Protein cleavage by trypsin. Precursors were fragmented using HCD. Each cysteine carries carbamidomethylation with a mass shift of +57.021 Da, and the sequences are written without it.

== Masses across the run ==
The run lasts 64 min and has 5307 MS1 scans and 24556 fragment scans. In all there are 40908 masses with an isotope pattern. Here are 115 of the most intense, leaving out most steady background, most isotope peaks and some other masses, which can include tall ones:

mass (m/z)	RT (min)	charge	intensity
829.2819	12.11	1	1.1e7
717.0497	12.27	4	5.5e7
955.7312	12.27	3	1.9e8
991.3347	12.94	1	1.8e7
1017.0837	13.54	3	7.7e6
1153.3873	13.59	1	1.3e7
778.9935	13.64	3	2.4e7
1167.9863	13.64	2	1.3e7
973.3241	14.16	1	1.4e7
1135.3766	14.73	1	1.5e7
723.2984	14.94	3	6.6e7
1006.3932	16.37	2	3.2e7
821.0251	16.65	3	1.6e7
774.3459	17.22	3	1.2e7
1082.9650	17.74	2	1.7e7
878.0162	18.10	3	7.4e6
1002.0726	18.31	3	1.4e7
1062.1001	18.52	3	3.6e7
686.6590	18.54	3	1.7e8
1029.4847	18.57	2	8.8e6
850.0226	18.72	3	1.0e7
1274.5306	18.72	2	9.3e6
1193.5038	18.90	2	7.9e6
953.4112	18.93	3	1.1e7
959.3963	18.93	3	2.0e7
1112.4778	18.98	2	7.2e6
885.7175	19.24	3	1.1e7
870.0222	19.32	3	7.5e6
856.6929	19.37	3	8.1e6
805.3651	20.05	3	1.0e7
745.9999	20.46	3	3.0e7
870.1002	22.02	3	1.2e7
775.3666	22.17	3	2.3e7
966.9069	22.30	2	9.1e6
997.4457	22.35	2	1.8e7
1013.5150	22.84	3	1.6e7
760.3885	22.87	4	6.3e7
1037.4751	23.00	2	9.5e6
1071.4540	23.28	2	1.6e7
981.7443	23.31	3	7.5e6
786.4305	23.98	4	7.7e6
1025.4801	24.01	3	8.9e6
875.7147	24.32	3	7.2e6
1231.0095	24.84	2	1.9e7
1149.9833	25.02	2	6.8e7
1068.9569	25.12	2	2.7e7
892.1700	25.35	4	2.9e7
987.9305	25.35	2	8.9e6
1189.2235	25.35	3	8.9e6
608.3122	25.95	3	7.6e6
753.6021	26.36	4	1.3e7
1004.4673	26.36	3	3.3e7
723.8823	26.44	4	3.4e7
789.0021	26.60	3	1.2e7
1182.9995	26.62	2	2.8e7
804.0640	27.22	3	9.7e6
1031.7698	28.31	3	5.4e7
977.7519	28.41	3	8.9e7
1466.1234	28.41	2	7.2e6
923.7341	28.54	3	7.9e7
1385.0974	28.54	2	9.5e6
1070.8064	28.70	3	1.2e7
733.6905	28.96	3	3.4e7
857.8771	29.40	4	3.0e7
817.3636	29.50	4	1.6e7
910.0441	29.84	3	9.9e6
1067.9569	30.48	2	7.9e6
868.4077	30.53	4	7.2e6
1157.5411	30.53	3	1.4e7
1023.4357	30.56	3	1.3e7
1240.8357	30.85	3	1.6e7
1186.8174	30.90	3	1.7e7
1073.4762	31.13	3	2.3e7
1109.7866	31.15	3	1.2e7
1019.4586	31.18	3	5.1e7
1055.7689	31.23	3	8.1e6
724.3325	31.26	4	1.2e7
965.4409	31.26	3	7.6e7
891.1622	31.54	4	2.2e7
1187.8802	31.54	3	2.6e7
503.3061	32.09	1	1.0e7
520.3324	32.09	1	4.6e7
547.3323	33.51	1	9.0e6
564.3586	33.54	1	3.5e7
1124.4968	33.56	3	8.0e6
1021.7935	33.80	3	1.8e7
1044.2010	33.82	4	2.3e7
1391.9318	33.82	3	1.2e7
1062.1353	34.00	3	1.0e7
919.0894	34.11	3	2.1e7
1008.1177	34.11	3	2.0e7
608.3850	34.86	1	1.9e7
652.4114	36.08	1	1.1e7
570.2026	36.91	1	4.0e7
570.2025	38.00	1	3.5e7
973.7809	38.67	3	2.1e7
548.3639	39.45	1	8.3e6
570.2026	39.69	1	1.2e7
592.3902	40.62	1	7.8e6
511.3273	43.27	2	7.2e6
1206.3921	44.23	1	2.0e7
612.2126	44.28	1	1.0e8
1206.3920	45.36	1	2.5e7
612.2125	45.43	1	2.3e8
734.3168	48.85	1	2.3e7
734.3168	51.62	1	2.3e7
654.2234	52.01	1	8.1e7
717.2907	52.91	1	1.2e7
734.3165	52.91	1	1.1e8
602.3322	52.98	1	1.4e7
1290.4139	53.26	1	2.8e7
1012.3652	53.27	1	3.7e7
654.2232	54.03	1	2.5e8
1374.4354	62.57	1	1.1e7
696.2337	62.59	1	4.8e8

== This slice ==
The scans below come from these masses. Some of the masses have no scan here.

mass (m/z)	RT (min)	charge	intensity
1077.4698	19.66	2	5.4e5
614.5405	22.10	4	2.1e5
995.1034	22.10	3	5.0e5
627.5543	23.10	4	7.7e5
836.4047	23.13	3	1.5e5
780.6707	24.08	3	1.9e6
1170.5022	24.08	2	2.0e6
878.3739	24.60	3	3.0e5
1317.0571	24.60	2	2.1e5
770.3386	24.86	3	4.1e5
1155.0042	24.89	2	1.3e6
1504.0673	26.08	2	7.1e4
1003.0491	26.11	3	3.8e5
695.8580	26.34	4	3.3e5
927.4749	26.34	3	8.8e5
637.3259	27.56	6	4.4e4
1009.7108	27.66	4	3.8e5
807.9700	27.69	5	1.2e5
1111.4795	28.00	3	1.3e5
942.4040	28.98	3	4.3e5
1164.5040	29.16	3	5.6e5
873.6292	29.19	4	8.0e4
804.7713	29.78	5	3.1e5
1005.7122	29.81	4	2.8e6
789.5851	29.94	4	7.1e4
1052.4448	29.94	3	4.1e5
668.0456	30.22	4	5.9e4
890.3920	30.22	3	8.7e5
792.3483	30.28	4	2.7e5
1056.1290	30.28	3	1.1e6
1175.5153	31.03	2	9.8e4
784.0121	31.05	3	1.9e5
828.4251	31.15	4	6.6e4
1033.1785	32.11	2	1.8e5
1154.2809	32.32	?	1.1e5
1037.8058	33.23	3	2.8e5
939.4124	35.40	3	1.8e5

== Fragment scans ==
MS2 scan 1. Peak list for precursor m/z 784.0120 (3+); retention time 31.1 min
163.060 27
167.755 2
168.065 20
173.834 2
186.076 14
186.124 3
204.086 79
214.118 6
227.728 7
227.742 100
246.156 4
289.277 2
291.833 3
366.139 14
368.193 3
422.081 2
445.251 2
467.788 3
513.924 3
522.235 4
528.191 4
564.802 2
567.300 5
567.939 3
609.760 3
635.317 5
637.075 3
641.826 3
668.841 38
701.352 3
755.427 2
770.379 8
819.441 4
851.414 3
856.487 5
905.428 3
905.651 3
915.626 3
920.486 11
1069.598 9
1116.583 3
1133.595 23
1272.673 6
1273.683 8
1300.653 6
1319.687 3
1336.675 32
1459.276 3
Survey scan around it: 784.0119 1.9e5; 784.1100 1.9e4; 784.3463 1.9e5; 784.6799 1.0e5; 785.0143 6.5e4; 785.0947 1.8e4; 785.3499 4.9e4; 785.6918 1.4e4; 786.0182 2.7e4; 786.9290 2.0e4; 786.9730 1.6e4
Fragment matches:
* 246.156 = y2
* 522.235 = y4
* 635.317 = y5
* 819.441 = y7
* 920.486 = y8
* 214.118 = b2
* 856.487 = y8-CH4SO
* 368.193 = b4-H2O
* 186.124 = a2
* 168.065 = HexNAc-2H2O
* 186.076 = HexNAc-H2O
* 204.086 = HexNAc
* 366.139 = HexHexNAc
* 513.924 = Y2^3+
* 528.191 = Hex2HexNAc
* 567.300 = Y0^2+
* 567.939 = Y3^3+
* 668.841 = Y1^2+
* 770.379 = Y2^2+
* 851.414 = Y3^2+
* 1133.595 = Y0
* 1336.675 = Y1
Sequence: N(+1216.42)VTALLM(+15.99)EAR, probability 0.90

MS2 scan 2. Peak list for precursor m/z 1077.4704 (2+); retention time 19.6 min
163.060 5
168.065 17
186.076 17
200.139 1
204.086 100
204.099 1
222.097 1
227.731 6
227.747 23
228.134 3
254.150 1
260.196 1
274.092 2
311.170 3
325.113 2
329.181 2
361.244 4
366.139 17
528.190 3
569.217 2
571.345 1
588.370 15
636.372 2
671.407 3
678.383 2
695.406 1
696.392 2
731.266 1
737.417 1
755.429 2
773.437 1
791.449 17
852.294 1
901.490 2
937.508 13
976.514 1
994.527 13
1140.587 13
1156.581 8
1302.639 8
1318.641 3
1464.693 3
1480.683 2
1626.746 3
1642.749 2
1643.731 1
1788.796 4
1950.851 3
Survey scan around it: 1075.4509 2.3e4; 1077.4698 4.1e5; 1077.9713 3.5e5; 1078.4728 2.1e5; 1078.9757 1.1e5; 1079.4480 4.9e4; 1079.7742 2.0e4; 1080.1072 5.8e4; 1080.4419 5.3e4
Fragment matches:
* 260.196 = y2
* 737.417 = y6
* 937.508 = y8
* 1302.639 = y11
Sequence: EDDGTFGEYSDAEDHKPLK selected as M+1, probability 0.60 / anything else, probability 0.40

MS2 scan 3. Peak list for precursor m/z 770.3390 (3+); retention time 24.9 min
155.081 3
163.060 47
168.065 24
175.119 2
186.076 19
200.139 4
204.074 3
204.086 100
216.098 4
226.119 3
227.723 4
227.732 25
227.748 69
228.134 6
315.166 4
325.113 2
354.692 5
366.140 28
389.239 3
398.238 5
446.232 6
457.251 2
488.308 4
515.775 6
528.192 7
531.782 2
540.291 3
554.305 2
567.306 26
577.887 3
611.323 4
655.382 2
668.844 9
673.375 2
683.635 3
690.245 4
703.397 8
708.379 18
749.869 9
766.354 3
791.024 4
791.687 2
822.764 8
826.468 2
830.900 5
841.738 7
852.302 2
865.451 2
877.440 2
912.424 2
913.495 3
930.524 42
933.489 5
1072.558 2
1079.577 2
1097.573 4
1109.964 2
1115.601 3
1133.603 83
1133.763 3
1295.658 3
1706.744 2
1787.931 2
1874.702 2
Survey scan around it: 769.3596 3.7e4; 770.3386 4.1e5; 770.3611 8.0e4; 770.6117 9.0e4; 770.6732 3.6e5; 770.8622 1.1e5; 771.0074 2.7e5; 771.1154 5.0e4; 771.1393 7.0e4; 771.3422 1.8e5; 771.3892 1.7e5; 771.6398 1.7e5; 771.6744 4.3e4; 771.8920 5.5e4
Fragment matches:
* 389.239 = y3
* 488.308 = y4
* 703.397 = y6
* 228.134 = b2
* 315.166 = b3
* 655.382 = b6
* 200.139 = a2
* 168.065 = HexNAc-2H2O
* 186.076 = HexNAc-H2O
* 204.086 = HexNAc
* 366.140 = HexHexNAc
* 446.232 = Y2^3+
* 528.192 = Hex2HexNAc
* 567.306 = Y1^2+
* 668.844 = Y2^2+
* 749.869 = Y3^2+
* 830.900 = Y4^2+
* 930.524 = Y0
* 1133.603 = Y1
* 216.098 = int. SQ
Sequence: N(+1378.48)ISQVLEK, probability 0.90

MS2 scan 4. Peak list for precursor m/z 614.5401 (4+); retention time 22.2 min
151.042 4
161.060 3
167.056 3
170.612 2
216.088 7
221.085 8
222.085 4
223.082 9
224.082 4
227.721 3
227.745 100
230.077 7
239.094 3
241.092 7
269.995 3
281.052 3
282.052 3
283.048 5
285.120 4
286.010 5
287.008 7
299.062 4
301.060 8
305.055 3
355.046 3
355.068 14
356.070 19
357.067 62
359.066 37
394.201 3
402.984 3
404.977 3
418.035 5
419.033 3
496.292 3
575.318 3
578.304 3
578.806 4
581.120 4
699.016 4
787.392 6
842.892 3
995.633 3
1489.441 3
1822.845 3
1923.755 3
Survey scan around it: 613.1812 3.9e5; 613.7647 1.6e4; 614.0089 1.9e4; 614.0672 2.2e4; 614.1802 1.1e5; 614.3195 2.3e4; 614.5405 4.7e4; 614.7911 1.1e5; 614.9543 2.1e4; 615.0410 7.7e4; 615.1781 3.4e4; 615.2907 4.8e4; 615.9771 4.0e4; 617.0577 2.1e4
Fragment matches:
* 575.318 = y5
* 787.392 = y7
* 394.201 = y7^2+
* 578.304 = y11^2+
* 699.016 = y20^3+
* 230.077 = b3
* 578.806 = y11^2+ isotope
Sequence: GGDMSEEKPGNPTPTAVPDGENKK, probability 0.60 / anything else, probability 0.40

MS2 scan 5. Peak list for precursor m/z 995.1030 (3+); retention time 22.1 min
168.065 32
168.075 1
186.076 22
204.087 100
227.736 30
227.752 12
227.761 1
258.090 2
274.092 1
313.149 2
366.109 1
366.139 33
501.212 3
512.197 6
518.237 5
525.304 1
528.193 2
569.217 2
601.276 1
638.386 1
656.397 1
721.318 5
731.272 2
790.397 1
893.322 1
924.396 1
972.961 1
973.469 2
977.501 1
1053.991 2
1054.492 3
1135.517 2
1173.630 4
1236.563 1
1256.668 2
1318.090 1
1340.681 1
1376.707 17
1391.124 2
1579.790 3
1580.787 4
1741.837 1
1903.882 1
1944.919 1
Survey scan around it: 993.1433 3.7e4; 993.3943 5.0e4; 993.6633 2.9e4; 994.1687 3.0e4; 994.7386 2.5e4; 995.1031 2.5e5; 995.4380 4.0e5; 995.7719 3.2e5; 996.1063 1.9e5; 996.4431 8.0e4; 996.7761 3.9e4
Fragment matches: none
Sequence: not identified

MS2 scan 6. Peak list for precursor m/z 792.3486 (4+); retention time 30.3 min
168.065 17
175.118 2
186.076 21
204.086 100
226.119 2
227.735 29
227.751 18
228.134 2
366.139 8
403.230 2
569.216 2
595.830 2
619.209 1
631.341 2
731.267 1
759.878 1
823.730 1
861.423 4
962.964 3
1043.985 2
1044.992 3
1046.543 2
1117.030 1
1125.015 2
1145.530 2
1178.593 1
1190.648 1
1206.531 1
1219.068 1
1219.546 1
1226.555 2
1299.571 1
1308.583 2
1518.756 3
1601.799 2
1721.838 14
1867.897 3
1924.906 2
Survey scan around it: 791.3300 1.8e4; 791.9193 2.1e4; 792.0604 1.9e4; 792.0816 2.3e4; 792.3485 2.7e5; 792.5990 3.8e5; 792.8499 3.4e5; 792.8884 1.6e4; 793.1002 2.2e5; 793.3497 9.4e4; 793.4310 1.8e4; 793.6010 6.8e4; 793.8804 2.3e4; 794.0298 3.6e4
Fragment matches:
* 175.118 = y1
* 403.230 = y3
* 631.341 = y5
* 1046.543 = y9
* 228.134 = b2
* 168.065 = HexNAc-2H2O
* 186.076 = HexNAc-H2O
* 204.086 = HexNAc
* 366.139 = HexHexNAc
* 759.878 = Y0^2+
* 861.423 = Y1^2+
* 962.964 = Y2^2+
* 1043.985 = Y3^2+
* 1125.015 = Y4^2+
* 1518.756 = Y0
* 1721.838 = Y1
* 1867.897 = Y1+Fuc
* 1924.906 = Y2
Sequence: VQN(+1647.61)MSQSIEVLDR, probability 0.90

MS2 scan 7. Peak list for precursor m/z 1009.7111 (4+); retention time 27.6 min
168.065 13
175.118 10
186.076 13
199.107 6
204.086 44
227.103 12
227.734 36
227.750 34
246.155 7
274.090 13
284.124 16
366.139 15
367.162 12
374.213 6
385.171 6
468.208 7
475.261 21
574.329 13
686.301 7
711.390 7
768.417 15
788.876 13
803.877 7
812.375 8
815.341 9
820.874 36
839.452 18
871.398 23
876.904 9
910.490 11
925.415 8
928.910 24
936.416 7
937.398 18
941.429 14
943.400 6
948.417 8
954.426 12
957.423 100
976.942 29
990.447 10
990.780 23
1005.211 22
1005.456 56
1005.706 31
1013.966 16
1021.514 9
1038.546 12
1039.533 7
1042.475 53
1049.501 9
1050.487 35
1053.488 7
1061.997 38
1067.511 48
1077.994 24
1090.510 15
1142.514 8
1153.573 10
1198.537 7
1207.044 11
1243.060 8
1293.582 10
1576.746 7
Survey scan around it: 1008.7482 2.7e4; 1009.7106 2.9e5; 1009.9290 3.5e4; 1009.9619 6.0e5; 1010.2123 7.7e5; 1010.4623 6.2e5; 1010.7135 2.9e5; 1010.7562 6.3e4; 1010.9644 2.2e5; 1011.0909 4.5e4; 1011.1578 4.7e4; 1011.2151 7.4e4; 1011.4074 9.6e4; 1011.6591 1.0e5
Fragment matches:
* 175.118 = y1
* 246.155 = y2
* 374.213 = y3
* 475.261 = y4
* 574.329 = y5
* 711.390 = y6
* 768.417 = y7
* 839.452 = y8
* 910.490 = y9
* 1038.546 = y10
* 1153.573 = y11
* 820.874 = y15^2+
* 871.398 = y16^2+
* 928.910 = y17^2+
* 957.423 = y18^2+
* 1013.966 = y19^2+
* 1042.475 = y20^2+
* 1077.994 = y21^2+
* 1142.514 = y22^2+
* 1207.044 = y23^2+
* 990.447 = y29^3+
* 954.426 = b9
* 1067.511 = b10
* 812.375 = b16^2+
* 876.904 = b17^2+
* 941.429 = b18^2+
* 976.942 = b19^2+
* 1005.456 = b20^2+
* 1061.997 = b21^2+
* 1090.510 = b22^2+
* 1198.537 = b24^2+
* 1021.514 = y10-NH3
* 1576.746 = y15-CH4SO
* 788.876 = y15-CH4SO^2+
* 948.417 = y18-H2O^2+
* 284.124 = b3-NH3
* 936.416 = b9-H2O
* 937.398 = b9-NH3
* 1049.501 = b10-H2O
* 1050.487 = b10-NH3
* 803.877 = b16-NH3^2+
* 1053.488 = b21-NH3^2+
* 1005.211 = precursor-H2O^4+
* 199.107 = int. TP
* 227.103 = int. PE
* 385.171 = int. PEGT
* 990.780 = y29^3+ isotope
Sequence: QATAQSHTEIPEGTTAEEAGIGDTPNM(+15.99)EDQAAGHVTQAR, probability 0.99

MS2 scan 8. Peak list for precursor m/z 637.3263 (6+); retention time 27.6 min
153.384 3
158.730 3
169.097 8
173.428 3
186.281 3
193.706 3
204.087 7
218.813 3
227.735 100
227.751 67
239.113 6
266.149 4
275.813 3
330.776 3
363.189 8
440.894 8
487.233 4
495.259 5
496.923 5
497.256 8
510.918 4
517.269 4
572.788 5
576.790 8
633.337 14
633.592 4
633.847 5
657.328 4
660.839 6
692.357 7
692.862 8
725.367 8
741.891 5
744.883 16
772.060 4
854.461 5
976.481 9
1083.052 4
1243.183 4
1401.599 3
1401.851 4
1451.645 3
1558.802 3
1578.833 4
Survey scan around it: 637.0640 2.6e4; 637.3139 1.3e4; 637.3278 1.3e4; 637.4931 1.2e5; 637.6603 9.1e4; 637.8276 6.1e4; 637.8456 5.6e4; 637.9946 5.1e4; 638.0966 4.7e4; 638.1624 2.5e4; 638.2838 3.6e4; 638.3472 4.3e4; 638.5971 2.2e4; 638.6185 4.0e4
Fragment matches:
* 725.367 = y7
* 363.189 = y7^2+
* 576.790 = y12^2+
* 660.839 = y14^2+
* 440.894 = y14^3+
* 744.883 = y16^2+
* 496.923 = y16^3+
* 239.113 = b2
* 633.337 = b6
* 497.256 = y16^3+ isotope
Sequence: THPTPVPSEAAVPQRPVPEGDPAPAPAPASATPATSGHR, probability 0.60 / anything else, probability 0.40

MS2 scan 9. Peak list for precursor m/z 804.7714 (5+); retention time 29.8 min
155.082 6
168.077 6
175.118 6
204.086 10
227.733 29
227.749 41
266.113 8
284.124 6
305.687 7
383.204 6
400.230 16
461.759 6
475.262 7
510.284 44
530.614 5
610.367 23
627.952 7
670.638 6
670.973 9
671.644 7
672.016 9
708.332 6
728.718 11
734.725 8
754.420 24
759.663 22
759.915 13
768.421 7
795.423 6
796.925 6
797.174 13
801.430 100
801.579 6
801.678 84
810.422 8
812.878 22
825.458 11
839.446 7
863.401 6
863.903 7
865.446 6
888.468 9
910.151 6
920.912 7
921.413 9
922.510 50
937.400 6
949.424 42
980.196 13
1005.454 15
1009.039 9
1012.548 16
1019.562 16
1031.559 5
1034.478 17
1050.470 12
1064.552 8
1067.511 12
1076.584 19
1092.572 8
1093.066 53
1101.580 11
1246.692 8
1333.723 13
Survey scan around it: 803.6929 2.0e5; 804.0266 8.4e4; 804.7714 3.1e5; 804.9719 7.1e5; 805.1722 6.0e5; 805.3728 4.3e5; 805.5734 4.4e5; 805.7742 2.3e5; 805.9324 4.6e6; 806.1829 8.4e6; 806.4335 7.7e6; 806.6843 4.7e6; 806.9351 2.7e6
Against scan 7, this peptide measures about 15.99 Da lighter. The peaks in common include scan 7's b10, b20^2+, y1, y4 and y8. Shifted by that mass, divided by the ion's charge: that scan's y15^2+ to 812.878, y16^2+ to 863.401, y17^2+ to 920.912, y18^2+ to 949.424, y20^2+ to 1034.478.
Fragment matches:
* 175.118 = y1
* 475.262 = y4
* 839.446 = y8
* 812.878 = y15^2+
* 863.401 = y16^2+
* 920.912 = y17^2+
* 949.424 = y18^2+
* 1034.478 = y20^2+
* 1067.511 = b10
* 1005.454 = b20^2+
* 284.124 = b3-NH3
* 937.400 = b9-NH3
* 863.903 = y16^2+ isotope
* 921.413 = y17^2+ isotope
Sequence: QATAQSHTEIPEGTTAEEAGIGDTPNMEDQAAGHVTQAR, probability 0.90

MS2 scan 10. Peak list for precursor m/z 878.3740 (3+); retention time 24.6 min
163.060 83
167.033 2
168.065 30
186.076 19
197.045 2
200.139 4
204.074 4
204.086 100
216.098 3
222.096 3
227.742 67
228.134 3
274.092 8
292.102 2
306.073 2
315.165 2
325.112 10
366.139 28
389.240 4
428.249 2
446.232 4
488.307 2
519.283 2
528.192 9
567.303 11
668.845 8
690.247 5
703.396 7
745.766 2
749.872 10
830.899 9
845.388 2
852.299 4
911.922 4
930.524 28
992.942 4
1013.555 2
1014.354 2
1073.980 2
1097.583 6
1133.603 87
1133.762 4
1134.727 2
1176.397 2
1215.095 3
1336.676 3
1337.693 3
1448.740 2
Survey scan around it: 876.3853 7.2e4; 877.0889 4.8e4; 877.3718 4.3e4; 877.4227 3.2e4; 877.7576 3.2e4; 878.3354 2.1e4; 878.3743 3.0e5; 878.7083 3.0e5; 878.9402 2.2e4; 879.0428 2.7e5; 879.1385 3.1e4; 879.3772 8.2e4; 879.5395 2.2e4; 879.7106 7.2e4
Fragment matches:
* 389.240 = y3
* 488.307 = y4
* 703.396 = y6
* 228.134 = b2
* 315.165 = b3
* 200.139 = a2
* 168.065 = HexNAc-2H2O
* 186.076 = HexNAc-H2O
* 204.086 = HexNAc
* 366.139 = HexHexNAc
* 446.232 = Y2^3+
* 528.192 = Hex2HexNAc
* 567.303 = Y1^2+
* 668.845 = Y2^2+
* 749.872 = Y3^2+
* 830.899 = Y4^2+
* 911.922 = Y5^2+
* 930.524 = Y0
* 1133.603 = Y1
* 1336.676 = Y2
* 216.098 = int. SQ
* 428.249 = int. ISQV
Sequence: NISQVLEK plus an N-glycan near 1703 Da; its composition is open, probability 0.90

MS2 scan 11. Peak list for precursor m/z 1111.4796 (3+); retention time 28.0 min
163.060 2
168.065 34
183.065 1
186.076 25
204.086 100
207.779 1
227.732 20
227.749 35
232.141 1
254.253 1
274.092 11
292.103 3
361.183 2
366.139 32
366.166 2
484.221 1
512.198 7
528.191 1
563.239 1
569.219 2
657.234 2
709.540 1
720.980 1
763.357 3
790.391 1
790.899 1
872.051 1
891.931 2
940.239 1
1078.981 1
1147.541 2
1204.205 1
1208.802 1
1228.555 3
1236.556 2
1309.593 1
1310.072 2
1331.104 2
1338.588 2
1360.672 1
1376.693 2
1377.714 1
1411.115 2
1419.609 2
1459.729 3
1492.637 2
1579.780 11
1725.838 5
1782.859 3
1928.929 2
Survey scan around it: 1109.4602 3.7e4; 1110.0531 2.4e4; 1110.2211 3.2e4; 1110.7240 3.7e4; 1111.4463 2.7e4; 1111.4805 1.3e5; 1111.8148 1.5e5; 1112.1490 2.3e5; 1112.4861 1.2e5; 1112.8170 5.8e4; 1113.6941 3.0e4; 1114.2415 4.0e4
Fragment matches:
* 232.141 = y2
* 361.183 = y3
* 563.239 = y5
* 763.357 = y7
* 168.065 = HexNAc-2H2O
* 186.076 = HexNAc-H2O
* 204.086 = HexNAc
* 366.139 = HexHexNAc
* 512.198 = HexHexNAcFuc
* 528.191 = Hex2HexNAc
* 790.391 = Y1^2+
* 891.931 = Y2^2+
* 1376.693 = Y0
* 1579.780 = Y1
* 1725.838 = Y1+Fuc
* 1782.859 = Y2
* 1928.929 = Y2+Fuc
* 790.899 = Y1^2+ isotope
Sequence: VSLTNVSISDEGR with an N-glycan of about 1956 Da, composition not settled, probability 0.90

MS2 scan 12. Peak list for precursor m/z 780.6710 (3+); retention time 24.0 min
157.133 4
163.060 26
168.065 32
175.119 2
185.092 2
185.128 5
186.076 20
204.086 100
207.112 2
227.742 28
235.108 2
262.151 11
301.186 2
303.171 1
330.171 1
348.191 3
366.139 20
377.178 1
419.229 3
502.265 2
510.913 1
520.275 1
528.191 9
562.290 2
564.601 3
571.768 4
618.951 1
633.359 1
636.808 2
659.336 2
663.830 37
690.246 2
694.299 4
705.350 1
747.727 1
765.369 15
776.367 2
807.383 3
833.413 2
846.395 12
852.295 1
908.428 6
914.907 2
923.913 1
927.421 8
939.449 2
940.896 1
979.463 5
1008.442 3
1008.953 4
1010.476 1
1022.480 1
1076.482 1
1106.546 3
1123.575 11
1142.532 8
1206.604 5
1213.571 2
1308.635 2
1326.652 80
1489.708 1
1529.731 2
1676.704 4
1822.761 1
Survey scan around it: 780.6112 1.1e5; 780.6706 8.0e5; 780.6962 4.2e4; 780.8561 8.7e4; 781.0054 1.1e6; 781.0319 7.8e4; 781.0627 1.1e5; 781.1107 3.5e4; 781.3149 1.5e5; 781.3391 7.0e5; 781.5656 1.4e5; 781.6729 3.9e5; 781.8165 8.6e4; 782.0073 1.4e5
Fragment matches:
* 175.119 = y1
* 262.151 = y2
* 377.178 = y3
* 705.350 = y6
* 939.449 = y8
* 185.128 = b2
* 348.191 = b3
* 419.229 = b4
* 520.275 = b5
* 633.359 = b6
* 502.265 = b5-H2O
* 157.133 = a2
* 168.065 = HexNAc-2H2O
* 186.076 = HexNAc-H2O
* 204.086 = HexNAc
* 366.139 = HexHexNAc
* 528.191 = Hex2HexNAc
* 562.290 = Y0^2+
* 564.601 = Y3^3+
* 663.830 = Y1^2+
* 765.369 = Y2^2+
* 846.395 = Y3^2+
* 927.421 = Y4^2+
* 1008.442 = Y5^2+
* 1123.575 = Y0
* 1326.652 = Y1
* 1529.731 = Y2
* 207.112 = int. AY-CO
* 235.108 = int. AY
Sequence: LAYATIN(+1216.42)DSR, probability 0.90

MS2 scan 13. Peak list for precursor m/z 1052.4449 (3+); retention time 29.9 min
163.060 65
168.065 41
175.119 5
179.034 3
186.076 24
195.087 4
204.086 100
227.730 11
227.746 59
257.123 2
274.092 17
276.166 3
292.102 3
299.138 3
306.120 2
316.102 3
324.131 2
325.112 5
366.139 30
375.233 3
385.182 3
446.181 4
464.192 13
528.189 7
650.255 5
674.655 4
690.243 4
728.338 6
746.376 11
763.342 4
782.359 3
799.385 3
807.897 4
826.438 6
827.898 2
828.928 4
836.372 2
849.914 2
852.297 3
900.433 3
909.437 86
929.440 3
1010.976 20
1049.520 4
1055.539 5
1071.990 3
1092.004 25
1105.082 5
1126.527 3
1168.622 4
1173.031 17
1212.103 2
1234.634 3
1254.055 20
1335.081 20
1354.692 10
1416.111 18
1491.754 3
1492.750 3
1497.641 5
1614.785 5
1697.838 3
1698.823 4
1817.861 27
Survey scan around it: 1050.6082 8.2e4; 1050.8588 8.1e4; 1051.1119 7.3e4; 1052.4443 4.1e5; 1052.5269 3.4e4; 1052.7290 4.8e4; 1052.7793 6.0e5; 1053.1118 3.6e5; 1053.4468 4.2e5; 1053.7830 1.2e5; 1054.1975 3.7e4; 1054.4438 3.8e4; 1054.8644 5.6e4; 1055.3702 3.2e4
Fragment matches:
* 175.119 = y1
* 276.166 = y2
* 375.233 = y3
* 464.192 = b3
* 650.255 = b5
* 763.342 = b6
* 1126.527 = b9
* 446.181 = b3-H2O
* 299.138 = a2
* 168.065 = HexNAc-2H2O
* 186.076 = HexNAc-H2O
* 204.086 = HexNAc
* 366.139 = HexHexNAc
* 528.189 = Hex2HexNAc
* 728.338 = Y3^3+
* 782.359 = Y4^3+
* 807.897 = Y0^2+
* 836.372 = Y5^3+
* 909.437 = Y1^2+
* 1010.976 = Y2^2+
* 1092.004 = Y3^2+
* 1173.031 = Y4^2+
* 1254.055 = Y5^2+
* 1614.785 = Y0
* 1817.861 = Y1
* 195.087 = int. HG
* 306.120 = int. HGE-H2O
* 324.131 = int. HGE
Sequence: YYHGELSYLNVTR, glycosylated (about 1541 Da of glycan, composition uncertain), probability 0.90

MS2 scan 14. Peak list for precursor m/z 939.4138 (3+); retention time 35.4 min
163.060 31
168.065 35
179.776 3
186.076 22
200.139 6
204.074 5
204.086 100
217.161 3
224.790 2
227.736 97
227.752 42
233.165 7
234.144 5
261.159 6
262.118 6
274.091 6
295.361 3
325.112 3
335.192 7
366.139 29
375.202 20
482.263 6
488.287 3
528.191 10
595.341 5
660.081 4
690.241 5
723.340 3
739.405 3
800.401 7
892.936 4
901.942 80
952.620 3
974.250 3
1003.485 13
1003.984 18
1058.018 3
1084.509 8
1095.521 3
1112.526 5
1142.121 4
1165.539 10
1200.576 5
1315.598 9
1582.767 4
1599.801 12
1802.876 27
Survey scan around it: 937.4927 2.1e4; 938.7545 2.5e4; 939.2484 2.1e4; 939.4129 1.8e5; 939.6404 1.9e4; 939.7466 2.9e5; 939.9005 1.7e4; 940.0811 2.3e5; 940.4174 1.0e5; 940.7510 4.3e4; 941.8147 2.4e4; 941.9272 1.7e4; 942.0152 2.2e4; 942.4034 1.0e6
Fragment matches:
* 234.144 = y2
* 335.192 = y3
* 482.263 = y4
* 595.341 = y5
* 739.405 = y7
* 1112.526 = y11
* 261.159 = b2
* 375.202 = b3
* 488.287 = b4
* 233.165 = a2
* 168.065 = HexNAc-2H2O
* 186.076 = HexNAc-H2O
* 204.086 = HexNAc
* 366.139 = HexHexNAc
* 528.191 = Hex2HexNAc
* 723.340 = Y3^3+
* 800.401 = Y0^2+
* 901.942 = Y1^2+
* 1003.485 = Y2^2+
* 1084.509 = Y3^2+
* 1165.539 = Y4^2+
* 1599.801 = Y0
* 1802.876 = Y1
* 262.118 = int. FN
* 1003.984 = Y2^2+ isotope
Sequence: IFNIDSGN(+1216.42)GSIFTSK, probability 0.90

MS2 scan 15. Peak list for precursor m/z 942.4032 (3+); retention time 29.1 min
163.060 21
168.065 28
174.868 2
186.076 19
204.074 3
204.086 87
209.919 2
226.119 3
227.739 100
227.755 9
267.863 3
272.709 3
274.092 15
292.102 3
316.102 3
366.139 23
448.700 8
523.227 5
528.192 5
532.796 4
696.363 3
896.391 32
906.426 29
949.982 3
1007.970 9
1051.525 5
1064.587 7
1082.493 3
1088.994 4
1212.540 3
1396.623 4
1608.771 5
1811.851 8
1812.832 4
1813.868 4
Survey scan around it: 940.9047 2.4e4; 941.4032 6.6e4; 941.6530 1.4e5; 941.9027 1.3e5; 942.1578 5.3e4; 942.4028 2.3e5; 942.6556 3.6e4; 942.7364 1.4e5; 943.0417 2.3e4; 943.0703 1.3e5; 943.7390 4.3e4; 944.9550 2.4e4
Fragment matches:
* 523.227 = y4
* 896.391 = y7
* 448.700 = y7^2+
* 1082.493 = y9
* 1396.623 = y12
* 696.363 = b7-NH3
* 168.065 = HexNAc-2H2O
* 186.076 = HexNAc-H2O
* 204.086 = HexNAc
* 366.139 = HexHexNAc
* 528.192 = Hex2HexNAc
* 906.426 = Y1^2+
* 1007.970 = Y2^2+
* 1088.994 = Y3^2+
* 1608.771 = Y0
* 1811.851 = Y1
Sequence: LVANESVPFETSCR, glycosylated (about 1216 Da of glycan, composition uncertain), probability 0.90

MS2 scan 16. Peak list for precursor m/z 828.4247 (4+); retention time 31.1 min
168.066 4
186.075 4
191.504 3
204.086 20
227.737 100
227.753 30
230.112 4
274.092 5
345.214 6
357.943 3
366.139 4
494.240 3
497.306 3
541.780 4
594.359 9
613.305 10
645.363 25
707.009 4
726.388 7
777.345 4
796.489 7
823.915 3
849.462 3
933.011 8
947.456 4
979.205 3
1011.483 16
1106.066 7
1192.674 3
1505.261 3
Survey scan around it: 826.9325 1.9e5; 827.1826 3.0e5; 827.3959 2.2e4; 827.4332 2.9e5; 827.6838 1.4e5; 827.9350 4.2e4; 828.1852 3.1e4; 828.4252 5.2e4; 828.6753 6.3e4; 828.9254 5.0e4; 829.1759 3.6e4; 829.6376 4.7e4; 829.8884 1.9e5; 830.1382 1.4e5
Fragment matches:
* 345.214 = y3
* 796.489 = y7
* 1192.674 = y12
* 645.363 = y13^2+
* 1106.066 = y22^2+
* 613.305 = b7
* 726.388 = b8
* 947.456 = b20^2+
* 1011.483 = b21^2+
* 707.009 = b22^3+
* 1505.261 = y31-NH3^2+
* 541.780 = b12-H2O^2+
* 823.915 = precursor-H2O^4+
Sequence: RGAAAADLLSSSPESQHGGTQPPGGGQPLLQPTK, probability 0.60 / anything else, probability 0.40

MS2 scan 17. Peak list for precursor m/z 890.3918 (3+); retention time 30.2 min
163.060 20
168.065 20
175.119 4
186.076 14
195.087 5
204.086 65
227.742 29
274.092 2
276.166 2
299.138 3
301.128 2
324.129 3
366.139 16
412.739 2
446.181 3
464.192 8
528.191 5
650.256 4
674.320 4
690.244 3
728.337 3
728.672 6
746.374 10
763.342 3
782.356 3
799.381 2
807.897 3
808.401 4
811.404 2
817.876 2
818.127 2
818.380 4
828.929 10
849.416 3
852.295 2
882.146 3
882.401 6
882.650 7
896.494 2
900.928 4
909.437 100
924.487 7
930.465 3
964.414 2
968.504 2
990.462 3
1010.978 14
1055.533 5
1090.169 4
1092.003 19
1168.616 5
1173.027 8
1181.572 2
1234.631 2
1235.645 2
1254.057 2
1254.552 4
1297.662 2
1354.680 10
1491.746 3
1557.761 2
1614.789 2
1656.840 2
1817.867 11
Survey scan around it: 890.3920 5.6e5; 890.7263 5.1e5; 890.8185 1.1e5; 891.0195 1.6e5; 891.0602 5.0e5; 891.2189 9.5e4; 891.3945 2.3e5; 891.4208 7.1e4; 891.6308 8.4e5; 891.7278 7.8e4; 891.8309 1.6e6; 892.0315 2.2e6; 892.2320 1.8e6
Fragment matches:
* 175.119 = y1
* 276.166 = y2
* 464.192 = b3
* 650.256 = b5
* 763.342 = b6
* 446.181 = b3-H2O
* 299.138 = a2
* 168.065 = HexNAc-2H2O
* 186.076 = HexNAc-H2O
* 204.086 = HexNAc
* 366.139 = HexHexNAc
* 528.191 = Hex2HexNAc
* 674.320 = Y2^3+
* 728.337 = Y3^3+
* 782.356 = Y4^3+
* 807.897 = Y0^2+
* 909.437 = Y1^2+
* 1010.978 = Y2^2+
* 1092.003 = Y3^2+
* 1173.027 = Y4^2+
* 1254.057 = Y5^2+
* 1614.789 = Y0
* 1817.867 = Y1
* 195.087 = int. HG
* 301.128 = int. YH
* 324.129 = int. HGE
* 728.672 = Y3^3+ isotope
* 808.401 = Y0^2+ isotope
* 1254.552 = Y5^2+ isotope
Sequence: YYHGELSYLN(+1054.37)VTR, probability 0.90

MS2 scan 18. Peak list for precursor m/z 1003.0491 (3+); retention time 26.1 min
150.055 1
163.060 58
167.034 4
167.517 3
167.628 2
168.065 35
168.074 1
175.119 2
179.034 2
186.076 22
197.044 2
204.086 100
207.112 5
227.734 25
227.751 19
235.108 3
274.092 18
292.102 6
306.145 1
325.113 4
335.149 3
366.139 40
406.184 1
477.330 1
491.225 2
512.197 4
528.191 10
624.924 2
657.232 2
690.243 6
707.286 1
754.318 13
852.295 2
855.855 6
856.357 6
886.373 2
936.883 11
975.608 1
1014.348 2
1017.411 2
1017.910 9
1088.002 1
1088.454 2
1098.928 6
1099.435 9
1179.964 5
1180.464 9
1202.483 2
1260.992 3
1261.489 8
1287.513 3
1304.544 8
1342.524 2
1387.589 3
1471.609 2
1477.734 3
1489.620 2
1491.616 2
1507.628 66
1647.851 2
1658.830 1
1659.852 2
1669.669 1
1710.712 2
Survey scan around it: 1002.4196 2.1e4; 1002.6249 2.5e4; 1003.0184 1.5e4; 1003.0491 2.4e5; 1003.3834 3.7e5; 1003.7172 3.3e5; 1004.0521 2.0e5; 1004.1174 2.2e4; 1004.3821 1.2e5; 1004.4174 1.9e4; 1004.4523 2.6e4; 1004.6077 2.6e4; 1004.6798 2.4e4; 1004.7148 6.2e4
Fragment matches:
* 175.119 = y1
* 335.149 = y2
* 406.184 = y3
* 235.108 = b2
* 306.145 = b3
* 491.225 = b5
* 207.112 = a2
* 168.065 = HexNAc-2H2O
* 186.076 = HexNAc-H2O
* 204.086 = HexNAc
* 366.139 = HexHexNAc
* 512.197 = HexHexNAcFuc
* 528.191 = Hex2HexNAc
* 624.924 = Y2+Fuc^3+
* 936.883 = Y2+Fuc^2+
* 1669.669 = Y1+Fuc
Sequence: SFANAM(+15.99)YNACR with an N-glycan of about 1687 Da, composition not settled, probability 0.90

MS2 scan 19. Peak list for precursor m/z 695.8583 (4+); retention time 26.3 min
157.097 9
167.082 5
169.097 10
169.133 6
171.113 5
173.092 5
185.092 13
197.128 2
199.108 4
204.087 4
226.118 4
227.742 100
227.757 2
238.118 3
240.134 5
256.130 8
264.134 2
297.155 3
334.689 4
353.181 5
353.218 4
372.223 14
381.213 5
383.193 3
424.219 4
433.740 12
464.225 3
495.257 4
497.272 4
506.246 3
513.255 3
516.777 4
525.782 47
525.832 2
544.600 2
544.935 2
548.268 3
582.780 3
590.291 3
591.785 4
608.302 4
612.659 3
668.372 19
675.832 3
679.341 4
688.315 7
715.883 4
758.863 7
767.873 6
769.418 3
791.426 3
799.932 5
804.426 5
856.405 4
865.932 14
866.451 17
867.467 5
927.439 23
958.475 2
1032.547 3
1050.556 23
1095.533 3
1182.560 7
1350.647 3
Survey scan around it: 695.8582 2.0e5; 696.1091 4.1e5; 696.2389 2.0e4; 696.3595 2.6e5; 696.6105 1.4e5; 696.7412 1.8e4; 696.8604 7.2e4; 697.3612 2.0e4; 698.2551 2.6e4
Fragment matches:
* 372.223 = y3
* 668.372 = y6
* 334.689 = y6^2+
* 769.418 = y7
* 433.740 = y8^2+
* 1050.556 = y10
* 525.782 = y10^2+
* 715.883 = y14^2+
* 799.932 = y16^2+
* 173.092 = b2
* 688.315 = b6
* 856.405 = b8
* 927.439 = b9
* 464.225 = b9^2+
* 1095.533 = b11
* 548.268 = b11^2+
* 1182.560 = b12
* 591.785 = b12^2+
* 1350.647 = b14
* 675.832 = b14^2+
* 767.873 = b16^2+
* 865.932 = b18^2+
* 1032.547 = y10-H2O
* 516.777 = y10-H2O^2+
* 582.780 = b12-H2O^2+
* 758.863 = b16-H2O^2+
* 157.097 = int. SP-CO
* 167.082 = int. SP-H2O
* 169.097 = int. PA
* 169.133 = int. PV-CO
* 171.113 = int. PT-CO
* 185.092 = int. SP
* 197.128 = int. PV
* 199.108 = int. PT
* 226.118 = int. QP
* 238.118 = int. PAS-H2O
* 240.134 = int. PAA
* 256.130 = int. PAS
* 297.155 = int. PAQ
* 353.181 = int. PASP
* 381.213 = int. PSPV
* 383.193 = int. PSPT
* 424.219 = int. PASPA
* 495.257 = int. PTPAQ
Sequence: TAEEKEPAAPASPAPSPVPSPTPAQPQK, probability 0.90

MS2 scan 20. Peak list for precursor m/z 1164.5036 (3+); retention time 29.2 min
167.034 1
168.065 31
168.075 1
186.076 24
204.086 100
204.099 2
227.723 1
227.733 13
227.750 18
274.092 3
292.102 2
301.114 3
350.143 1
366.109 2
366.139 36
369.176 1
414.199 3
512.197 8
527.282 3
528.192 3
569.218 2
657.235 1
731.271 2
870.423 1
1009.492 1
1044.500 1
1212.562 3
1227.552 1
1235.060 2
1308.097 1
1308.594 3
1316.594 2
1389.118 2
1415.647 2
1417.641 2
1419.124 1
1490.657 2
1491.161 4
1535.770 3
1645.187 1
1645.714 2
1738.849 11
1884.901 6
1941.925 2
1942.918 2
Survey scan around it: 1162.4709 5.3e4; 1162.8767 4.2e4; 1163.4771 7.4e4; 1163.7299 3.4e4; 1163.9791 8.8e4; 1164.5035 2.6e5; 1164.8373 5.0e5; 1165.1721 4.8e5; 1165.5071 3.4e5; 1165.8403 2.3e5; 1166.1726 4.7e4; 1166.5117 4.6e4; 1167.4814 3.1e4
Fragment matches:
* 1009.492 = y9
* 301.114 = b3
* 414.199 = b4
* 527.282 = b5
* 168.065 = HexNAc-2H2O
* 186.076 = HexNAc-H2O
* 204.086 = HexNAc
* 366.139 = HexHexNAc
* 512.197 = HexHexNAcFuc
* 528.192 = Hex2HexNAc
* 1044.500 = Y2+Fuc^2+
* 1535.770 = Y0
* 1738.849 = Y1
* 1884.901 = Y1+Fuc
* 1941.925 = Y2
* 1942.918 = Y2 isotope
Sequence: DGQLLPSSNYSNIK, glycosylated (about 1956 Da of glycan, composition uncertain), probability 0.90

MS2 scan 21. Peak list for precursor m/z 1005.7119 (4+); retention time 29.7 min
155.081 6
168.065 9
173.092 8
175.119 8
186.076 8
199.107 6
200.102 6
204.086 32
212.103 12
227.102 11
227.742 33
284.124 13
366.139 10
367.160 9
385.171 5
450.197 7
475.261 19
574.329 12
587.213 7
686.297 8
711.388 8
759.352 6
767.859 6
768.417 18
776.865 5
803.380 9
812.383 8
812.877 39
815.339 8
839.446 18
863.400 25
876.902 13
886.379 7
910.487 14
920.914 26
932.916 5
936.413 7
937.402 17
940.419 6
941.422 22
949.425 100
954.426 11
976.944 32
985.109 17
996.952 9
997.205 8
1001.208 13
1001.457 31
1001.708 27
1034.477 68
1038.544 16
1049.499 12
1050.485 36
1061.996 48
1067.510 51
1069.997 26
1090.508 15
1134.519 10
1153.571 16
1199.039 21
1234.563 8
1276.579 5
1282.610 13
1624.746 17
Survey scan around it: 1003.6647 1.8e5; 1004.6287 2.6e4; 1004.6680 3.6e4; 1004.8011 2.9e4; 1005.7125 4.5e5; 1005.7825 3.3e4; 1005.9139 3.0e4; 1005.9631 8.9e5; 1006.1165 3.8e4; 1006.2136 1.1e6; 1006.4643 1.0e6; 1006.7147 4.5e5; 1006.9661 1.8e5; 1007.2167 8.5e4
Same neutral mass as scan 9, in a different charge state and at about the same time. Recurring here: that scan's y1, y4, y8, y15^2+, y16^2+, y17^2+, y18^2+ and y20^2+.
Fragment matches:
* 175.119 = y1
* 475.261 = y4
* 574.329 = y5
* 711.388 = y6
* 768.417 = y7
* 839.446 = y8
* 910.487 = y9
* 1038.544 = y10
* 1153.571 = y11
* 1282.610 = y12
* 1624.746 = y15
* 812.877 = y15^2+
* 863.400 = y16^2+
* 920.914 = y17^2+
* 949.425 = y18^2+
* 1034.477 = y20^2+
* 1069.997 = y21^2+
* 1134.519 = y22^2+
* 1199.039 = y23^2+
* 1234.563 = y24^2+
* 985.109 = y29^3+
* 200.102 = b2
* 954.426 = b9
* 1067.510 = b10
* 776.865 = b15^2+
* 812.383 = b16^2+
* 876.902 = b17^2+
* 941.422 = b18^2+
* 976.944 = b19^2+
* 1061.996 = b21^2+
* 1090.508 = b22^2+
* 940.419 = y18-H2O^2+
* 284.124 = b3-NH3
* 936.413 = b9-H2O
* 937.402 = b9-NH3
* 1049.499 = b10-H2O
* 1050.485 = b10-NH3
* 1276.579 = b12-NH3
* 767.859 = b15-H2O^2+
* 803.380 = b16-H2O^2+
* 932.916 = b18-NH3^2+
* 1001.208 = precursor-H2O^4+
* 1001.457 = precursor-NH3^4+
* 155.081 = int. AT-H2O
* 173.092 = int. AT
* 199.107 = int. TP
* 212.103 = int. PN
* 227.102 = int. PE
* 385.171 = int. PEGT
* 587.213 = int. PNMED
* 1001.708 = precursor-NH3^4+ isotope
Sequence: QATAQSHTEIPEGTTAEEAGIGDTPNMEDQAAGHVTQAR, probability 0.99

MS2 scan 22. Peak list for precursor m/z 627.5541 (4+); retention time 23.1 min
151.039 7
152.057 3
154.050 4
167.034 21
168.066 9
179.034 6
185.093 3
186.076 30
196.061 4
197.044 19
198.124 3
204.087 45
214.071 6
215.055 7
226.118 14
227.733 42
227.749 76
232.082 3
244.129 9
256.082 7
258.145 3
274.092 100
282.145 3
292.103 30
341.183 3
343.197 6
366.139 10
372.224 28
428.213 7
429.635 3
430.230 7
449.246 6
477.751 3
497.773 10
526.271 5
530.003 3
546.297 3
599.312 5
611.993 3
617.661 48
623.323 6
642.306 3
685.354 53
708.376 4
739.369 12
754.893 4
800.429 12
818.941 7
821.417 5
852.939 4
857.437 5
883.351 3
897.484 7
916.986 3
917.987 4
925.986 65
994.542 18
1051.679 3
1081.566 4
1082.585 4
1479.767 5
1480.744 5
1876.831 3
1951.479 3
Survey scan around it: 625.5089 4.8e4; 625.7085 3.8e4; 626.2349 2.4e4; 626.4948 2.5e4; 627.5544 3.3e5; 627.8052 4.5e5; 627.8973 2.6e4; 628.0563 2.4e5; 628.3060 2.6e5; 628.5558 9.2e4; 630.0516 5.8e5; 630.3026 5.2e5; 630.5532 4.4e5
Fragment matches:
* 372.224 = y3
* 800.429 = y7
* 897.484 = y8
* 449.246 = y8^2+
* 994.542 = y9
* 497.773 = y9^2+
* 1081.566 = y10
* 754.893 = y14^2+
* 818.941 = y15^2+
* 546.297 = y15^3+
* 343.197 = b3
* 430.230 = b4
* 642.306 = b6
* 857.437 = b8
* 477.751 = b9^2+
* 526.271 = b10^2+
* 1479.767 = b14
* 852.939 = b16^2+
* 258.145 = y2-NH3
* 168.066 = HexNAc-2H2O
* 186.076 = HexNAc-H2O
* 204.087 = HexNAc
* 274.092 = NeuAc-H2O
* 292.103 = NeuAc
* 366.139 = HexHexNAc
* 617.661 = Y0^3+
* 685.354 = Y1^3+
* 925.986 = Y0^2+
* 185.093 = int. SP
* 198.124 = int. PQ-CO
* 226.118 = int. PQ
* 244.129 = int. DK
* 282.145 = int. SPP
* 341.183 = int. PDK
* 428.213 = int. DKSP
* 623.323 = int. PPPSML
Sequence: VDKSPDKSPPPSMLPQK, carrying O-linked sugar of composition HexNAc1Hex1NeuAc1 (+656.228 Da) at an undetermined site, probability 0.90

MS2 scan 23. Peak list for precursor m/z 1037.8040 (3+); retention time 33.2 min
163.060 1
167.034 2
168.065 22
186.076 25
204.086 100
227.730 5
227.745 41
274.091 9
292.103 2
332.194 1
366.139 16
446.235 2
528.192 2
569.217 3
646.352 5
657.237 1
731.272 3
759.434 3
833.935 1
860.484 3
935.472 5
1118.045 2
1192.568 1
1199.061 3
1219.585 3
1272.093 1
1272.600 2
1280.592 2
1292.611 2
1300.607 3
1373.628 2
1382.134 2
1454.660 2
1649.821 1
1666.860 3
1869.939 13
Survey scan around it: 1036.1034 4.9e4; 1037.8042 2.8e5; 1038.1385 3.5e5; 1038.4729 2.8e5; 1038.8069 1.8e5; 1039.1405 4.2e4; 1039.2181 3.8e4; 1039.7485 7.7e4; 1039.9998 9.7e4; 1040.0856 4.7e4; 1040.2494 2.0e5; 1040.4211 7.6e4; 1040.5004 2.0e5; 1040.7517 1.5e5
Fragment matches:
* 332.194 = y3
* 446.235 = y4
* 646.352 = y6
* 759.434 = y7
* 860.484 = y8
* 168.065 = HexNAc-2H2O
* 186.076 = HexNAc-H2O
* 204.086 = HexNAc
* 366.139 = HexHexNAc
* 528.192 = Hex2HexNAc
* 833.935 = Y0^2+
* 935.472 = Y1^2+
* 1118.045 = Y3^2+
* 1199.061 = Y4^2+
* 1666.860 = Y0
* 1869.939 = Y1
Sequence: LSLSENYTLSINNAK with an N-glycan of about 1445 Da, composition not settled, probability 0.90

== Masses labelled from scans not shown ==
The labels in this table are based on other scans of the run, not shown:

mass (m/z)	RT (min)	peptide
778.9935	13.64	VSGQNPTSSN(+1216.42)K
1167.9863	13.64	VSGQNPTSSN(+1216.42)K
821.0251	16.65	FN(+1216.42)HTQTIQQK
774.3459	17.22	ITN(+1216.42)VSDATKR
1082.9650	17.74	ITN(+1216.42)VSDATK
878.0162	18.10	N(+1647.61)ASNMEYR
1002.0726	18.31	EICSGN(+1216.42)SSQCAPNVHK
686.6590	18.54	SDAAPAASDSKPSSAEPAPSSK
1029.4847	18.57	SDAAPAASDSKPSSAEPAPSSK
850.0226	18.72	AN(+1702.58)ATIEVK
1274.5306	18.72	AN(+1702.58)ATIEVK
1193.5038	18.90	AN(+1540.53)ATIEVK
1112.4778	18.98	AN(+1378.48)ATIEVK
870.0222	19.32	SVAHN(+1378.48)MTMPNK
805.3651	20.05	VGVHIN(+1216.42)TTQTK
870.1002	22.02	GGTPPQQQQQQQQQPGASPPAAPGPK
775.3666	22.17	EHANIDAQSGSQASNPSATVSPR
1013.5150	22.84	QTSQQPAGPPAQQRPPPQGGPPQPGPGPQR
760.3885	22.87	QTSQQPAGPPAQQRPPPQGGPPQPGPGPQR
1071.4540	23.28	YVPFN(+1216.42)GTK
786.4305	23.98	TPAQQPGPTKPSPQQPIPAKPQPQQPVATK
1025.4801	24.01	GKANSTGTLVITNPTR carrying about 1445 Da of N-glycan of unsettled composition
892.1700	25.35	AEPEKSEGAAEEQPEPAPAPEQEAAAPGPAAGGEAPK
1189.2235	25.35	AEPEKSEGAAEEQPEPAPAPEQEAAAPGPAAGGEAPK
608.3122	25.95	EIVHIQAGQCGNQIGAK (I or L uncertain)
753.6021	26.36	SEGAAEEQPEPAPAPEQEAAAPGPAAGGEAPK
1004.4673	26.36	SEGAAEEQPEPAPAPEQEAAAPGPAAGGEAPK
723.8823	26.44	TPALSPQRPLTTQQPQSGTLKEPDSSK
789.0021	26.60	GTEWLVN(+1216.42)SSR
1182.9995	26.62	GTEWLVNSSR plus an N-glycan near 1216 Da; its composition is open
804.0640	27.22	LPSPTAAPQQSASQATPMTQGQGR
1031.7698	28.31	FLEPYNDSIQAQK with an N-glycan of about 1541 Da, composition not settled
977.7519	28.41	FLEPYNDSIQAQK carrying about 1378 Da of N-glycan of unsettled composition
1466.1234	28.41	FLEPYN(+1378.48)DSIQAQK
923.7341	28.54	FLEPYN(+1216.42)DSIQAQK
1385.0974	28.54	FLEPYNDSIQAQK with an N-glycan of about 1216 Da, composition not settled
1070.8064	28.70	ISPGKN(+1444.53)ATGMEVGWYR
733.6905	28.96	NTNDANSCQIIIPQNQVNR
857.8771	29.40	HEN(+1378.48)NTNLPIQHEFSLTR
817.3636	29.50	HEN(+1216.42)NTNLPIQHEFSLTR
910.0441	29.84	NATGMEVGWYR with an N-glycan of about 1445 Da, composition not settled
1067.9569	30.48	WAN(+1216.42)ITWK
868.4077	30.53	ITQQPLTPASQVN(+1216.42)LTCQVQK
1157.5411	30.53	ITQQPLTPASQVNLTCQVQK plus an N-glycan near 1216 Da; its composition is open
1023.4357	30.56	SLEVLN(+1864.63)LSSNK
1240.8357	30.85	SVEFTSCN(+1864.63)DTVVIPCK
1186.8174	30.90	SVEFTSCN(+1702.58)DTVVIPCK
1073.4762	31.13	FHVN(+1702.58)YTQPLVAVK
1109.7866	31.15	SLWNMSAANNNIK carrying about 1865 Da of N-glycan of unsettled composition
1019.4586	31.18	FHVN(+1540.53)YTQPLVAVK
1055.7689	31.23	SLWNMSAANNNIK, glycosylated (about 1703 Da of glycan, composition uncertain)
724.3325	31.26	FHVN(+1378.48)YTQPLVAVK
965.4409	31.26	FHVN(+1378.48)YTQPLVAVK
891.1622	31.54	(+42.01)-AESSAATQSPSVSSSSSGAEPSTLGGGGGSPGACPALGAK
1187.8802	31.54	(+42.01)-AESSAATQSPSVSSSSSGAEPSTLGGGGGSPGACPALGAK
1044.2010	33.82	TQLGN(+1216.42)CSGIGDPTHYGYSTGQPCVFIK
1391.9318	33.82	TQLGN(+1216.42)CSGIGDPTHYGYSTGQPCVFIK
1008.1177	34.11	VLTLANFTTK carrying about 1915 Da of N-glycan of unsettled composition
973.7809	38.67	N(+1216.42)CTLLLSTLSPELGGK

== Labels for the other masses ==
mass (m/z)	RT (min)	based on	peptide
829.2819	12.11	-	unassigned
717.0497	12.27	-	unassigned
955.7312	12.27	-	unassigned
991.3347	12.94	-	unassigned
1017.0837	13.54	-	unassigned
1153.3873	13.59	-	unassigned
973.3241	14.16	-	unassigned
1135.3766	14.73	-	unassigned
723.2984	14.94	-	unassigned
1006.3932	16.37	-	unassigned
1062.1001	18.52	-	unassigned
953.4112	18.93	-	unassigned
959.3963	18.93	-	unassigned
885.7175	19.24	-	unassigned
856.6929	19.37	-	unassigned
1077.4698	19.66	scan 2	EDDGTFGEYSDAEDHKPLK selected as M+1 (uncertain)
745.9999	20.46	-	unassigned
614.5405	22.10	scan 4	GGDMSEEKPGNPTPTAVPDGENKK (uncertain)
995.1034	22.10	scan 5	unassigned
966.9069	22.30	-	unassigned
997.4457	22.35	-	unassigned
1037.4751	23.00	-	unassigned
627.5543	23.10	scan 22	VDKSPDKSPPPSMLPQK + O-linked sugar of composition HexNAc1Hex1NeuAc1 (+656.228 Da) (site open)
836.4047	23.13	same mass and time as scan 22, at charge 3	VDKSPDKSPPPSMLPQK + O-linked sugar of composition HexNAc1Hex1NeuAc1 (+656.228 Da) (site open)
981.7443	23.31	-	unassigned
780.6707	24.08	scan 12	LAYATIN(+1216.42)DSR
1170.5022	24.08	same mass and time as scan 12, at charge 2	LAYATIN(+1216.42)DSR
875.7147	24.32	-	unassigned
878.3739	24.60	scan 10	NISQVLEK plus an N-glycan near 1703 Da; its composition is open
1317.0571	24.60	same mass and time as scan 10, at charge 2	NISQVLEK carrying about 1703 Da of N-glycan of unsettled composition
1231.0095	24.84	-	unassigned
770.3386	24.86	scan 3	N(+1378.48)ISQVLEK
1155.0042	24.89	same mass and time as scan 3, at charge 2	N(+1378.48)ISQVLEK
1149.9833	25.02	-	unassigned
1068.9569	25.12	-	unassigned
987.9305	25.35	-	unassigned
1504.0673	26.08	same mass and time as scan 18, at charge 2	SFANAM(+15.99)YNACR carrying about 1687 Da of N-glycan of unsettled composition
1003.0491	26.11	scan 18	SFANAM(+15.99)YNACR with an N-glycan of about 1687 Da, composition not settled
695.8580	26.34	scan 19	TAEEKEPAAPASPAPSPVPSPTPAQPQK
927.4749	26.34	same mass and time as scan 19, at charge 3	TAEEKEPAAPASPAPSPVPSPTPAQPQK
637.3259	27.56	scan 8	THPTPVPSEAAVPQRPVPEGDPAPAPAPASATPATSGHR (uncertain)
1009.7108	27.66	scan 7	QATAQSHTEIPEGTTAEEAGIGDTPNM(+15.99)EDQAAGHVTQAR
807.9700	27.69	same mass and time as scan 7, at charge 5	QATAQSHTEIPEGTTAEEAGIGDTPNM(+15.99)EDQAAGHVTQAR
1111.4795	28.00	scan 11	VSLTNVSISDEGR carrying about 1956 Da of N-glycan of unsettled composition
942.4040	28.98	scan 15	LVANESVPFETSCR with an N-glycan of about 1216 Da, composition not settled
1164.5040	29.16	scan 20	DGQLLPSSNYSNIK with an N-glycan of about 1956 Da, composition not settled
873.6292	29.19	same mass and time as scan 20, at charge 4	DGQLLPSSNYSNIK with an N-glycan of about 1956 Da, composition not settled
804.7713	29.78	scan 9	QATAQSHTEIPEGTTAEEAGIGDTPNMEDQAAGHVTQAR
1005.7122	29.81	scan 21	QATAQSHTEIPEGTTAEEAGIGDTPNMEDQAAGHVTQAR
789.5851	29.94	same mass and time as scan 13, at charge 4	YYHGELSYLNVTR with an N-glycan of about 1541 Da, composition not settled
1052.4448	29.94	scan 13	YYHGELSYLNVTR, glycosylated (about 1541 Da of glycan, composition uncertain)
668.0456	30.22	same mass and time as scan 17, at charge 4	YYHGELSYLN(+1054.37)VTR
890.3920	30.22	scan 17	YYHGELSYLN(+1054.37)VTR
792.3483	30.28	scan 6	VQN(+1647.61)MSQSIEVLDR
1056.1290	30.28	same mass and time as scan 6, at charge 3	VQN(+1647.61)MSQSIEVLDR
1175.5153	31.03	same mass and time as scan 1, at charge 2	N(+1216.42)VTALLM(+15.99)EAR
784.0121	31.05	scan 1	N(+1216.42)VTALLM(+15.99)EAR
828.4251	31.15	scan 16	RGAAAADLLSSSPESQHGGTQPPGGGQPLLQPTK (uncertain)
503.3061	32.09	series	probably a PEG-type polymer or detergent, in a series 44.026 Da apart in neutral mass
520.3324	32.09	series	probably a PEG-type polymer or detergent, in a series 44.026 Da apart in neutral mass
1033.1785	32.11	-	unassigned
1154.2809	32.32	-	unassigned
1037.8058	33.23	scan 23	LSLSENYTLSINNAK, glycosylated (about 1445 Da of glycan, composition uncertain)
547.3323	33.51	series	probably a PEG-type polymer or detergent, in a series 44.026 Da apart in neutral mass
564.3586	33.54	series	probably a PEG-type polymer or detergent, in a series 44.026 Da apart in neutral mass
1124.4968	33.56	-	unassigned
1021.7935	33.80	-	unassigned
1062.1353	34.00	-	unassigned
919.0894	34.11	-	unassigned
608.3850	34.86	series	probably a PEG-type polymer or detergent, in a series 44.026 Da apart in neutral mass
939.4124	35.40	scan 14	IFNIDSGN(+1216.42)GSIFTSK
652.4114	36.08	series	probably a PEG-type polymer or detergent, in a series 44.026 Da apart in neutral mass
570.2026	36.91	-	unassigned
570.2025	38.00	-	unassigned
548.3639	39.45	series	probably a PEG-type polymer or detergent, in a series 44.026 Da apart in neutral mass
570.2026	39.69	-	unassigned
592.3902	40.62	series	probably a PEG-type polymer or detergent, in a series 44.026 Da apart in neutral mass
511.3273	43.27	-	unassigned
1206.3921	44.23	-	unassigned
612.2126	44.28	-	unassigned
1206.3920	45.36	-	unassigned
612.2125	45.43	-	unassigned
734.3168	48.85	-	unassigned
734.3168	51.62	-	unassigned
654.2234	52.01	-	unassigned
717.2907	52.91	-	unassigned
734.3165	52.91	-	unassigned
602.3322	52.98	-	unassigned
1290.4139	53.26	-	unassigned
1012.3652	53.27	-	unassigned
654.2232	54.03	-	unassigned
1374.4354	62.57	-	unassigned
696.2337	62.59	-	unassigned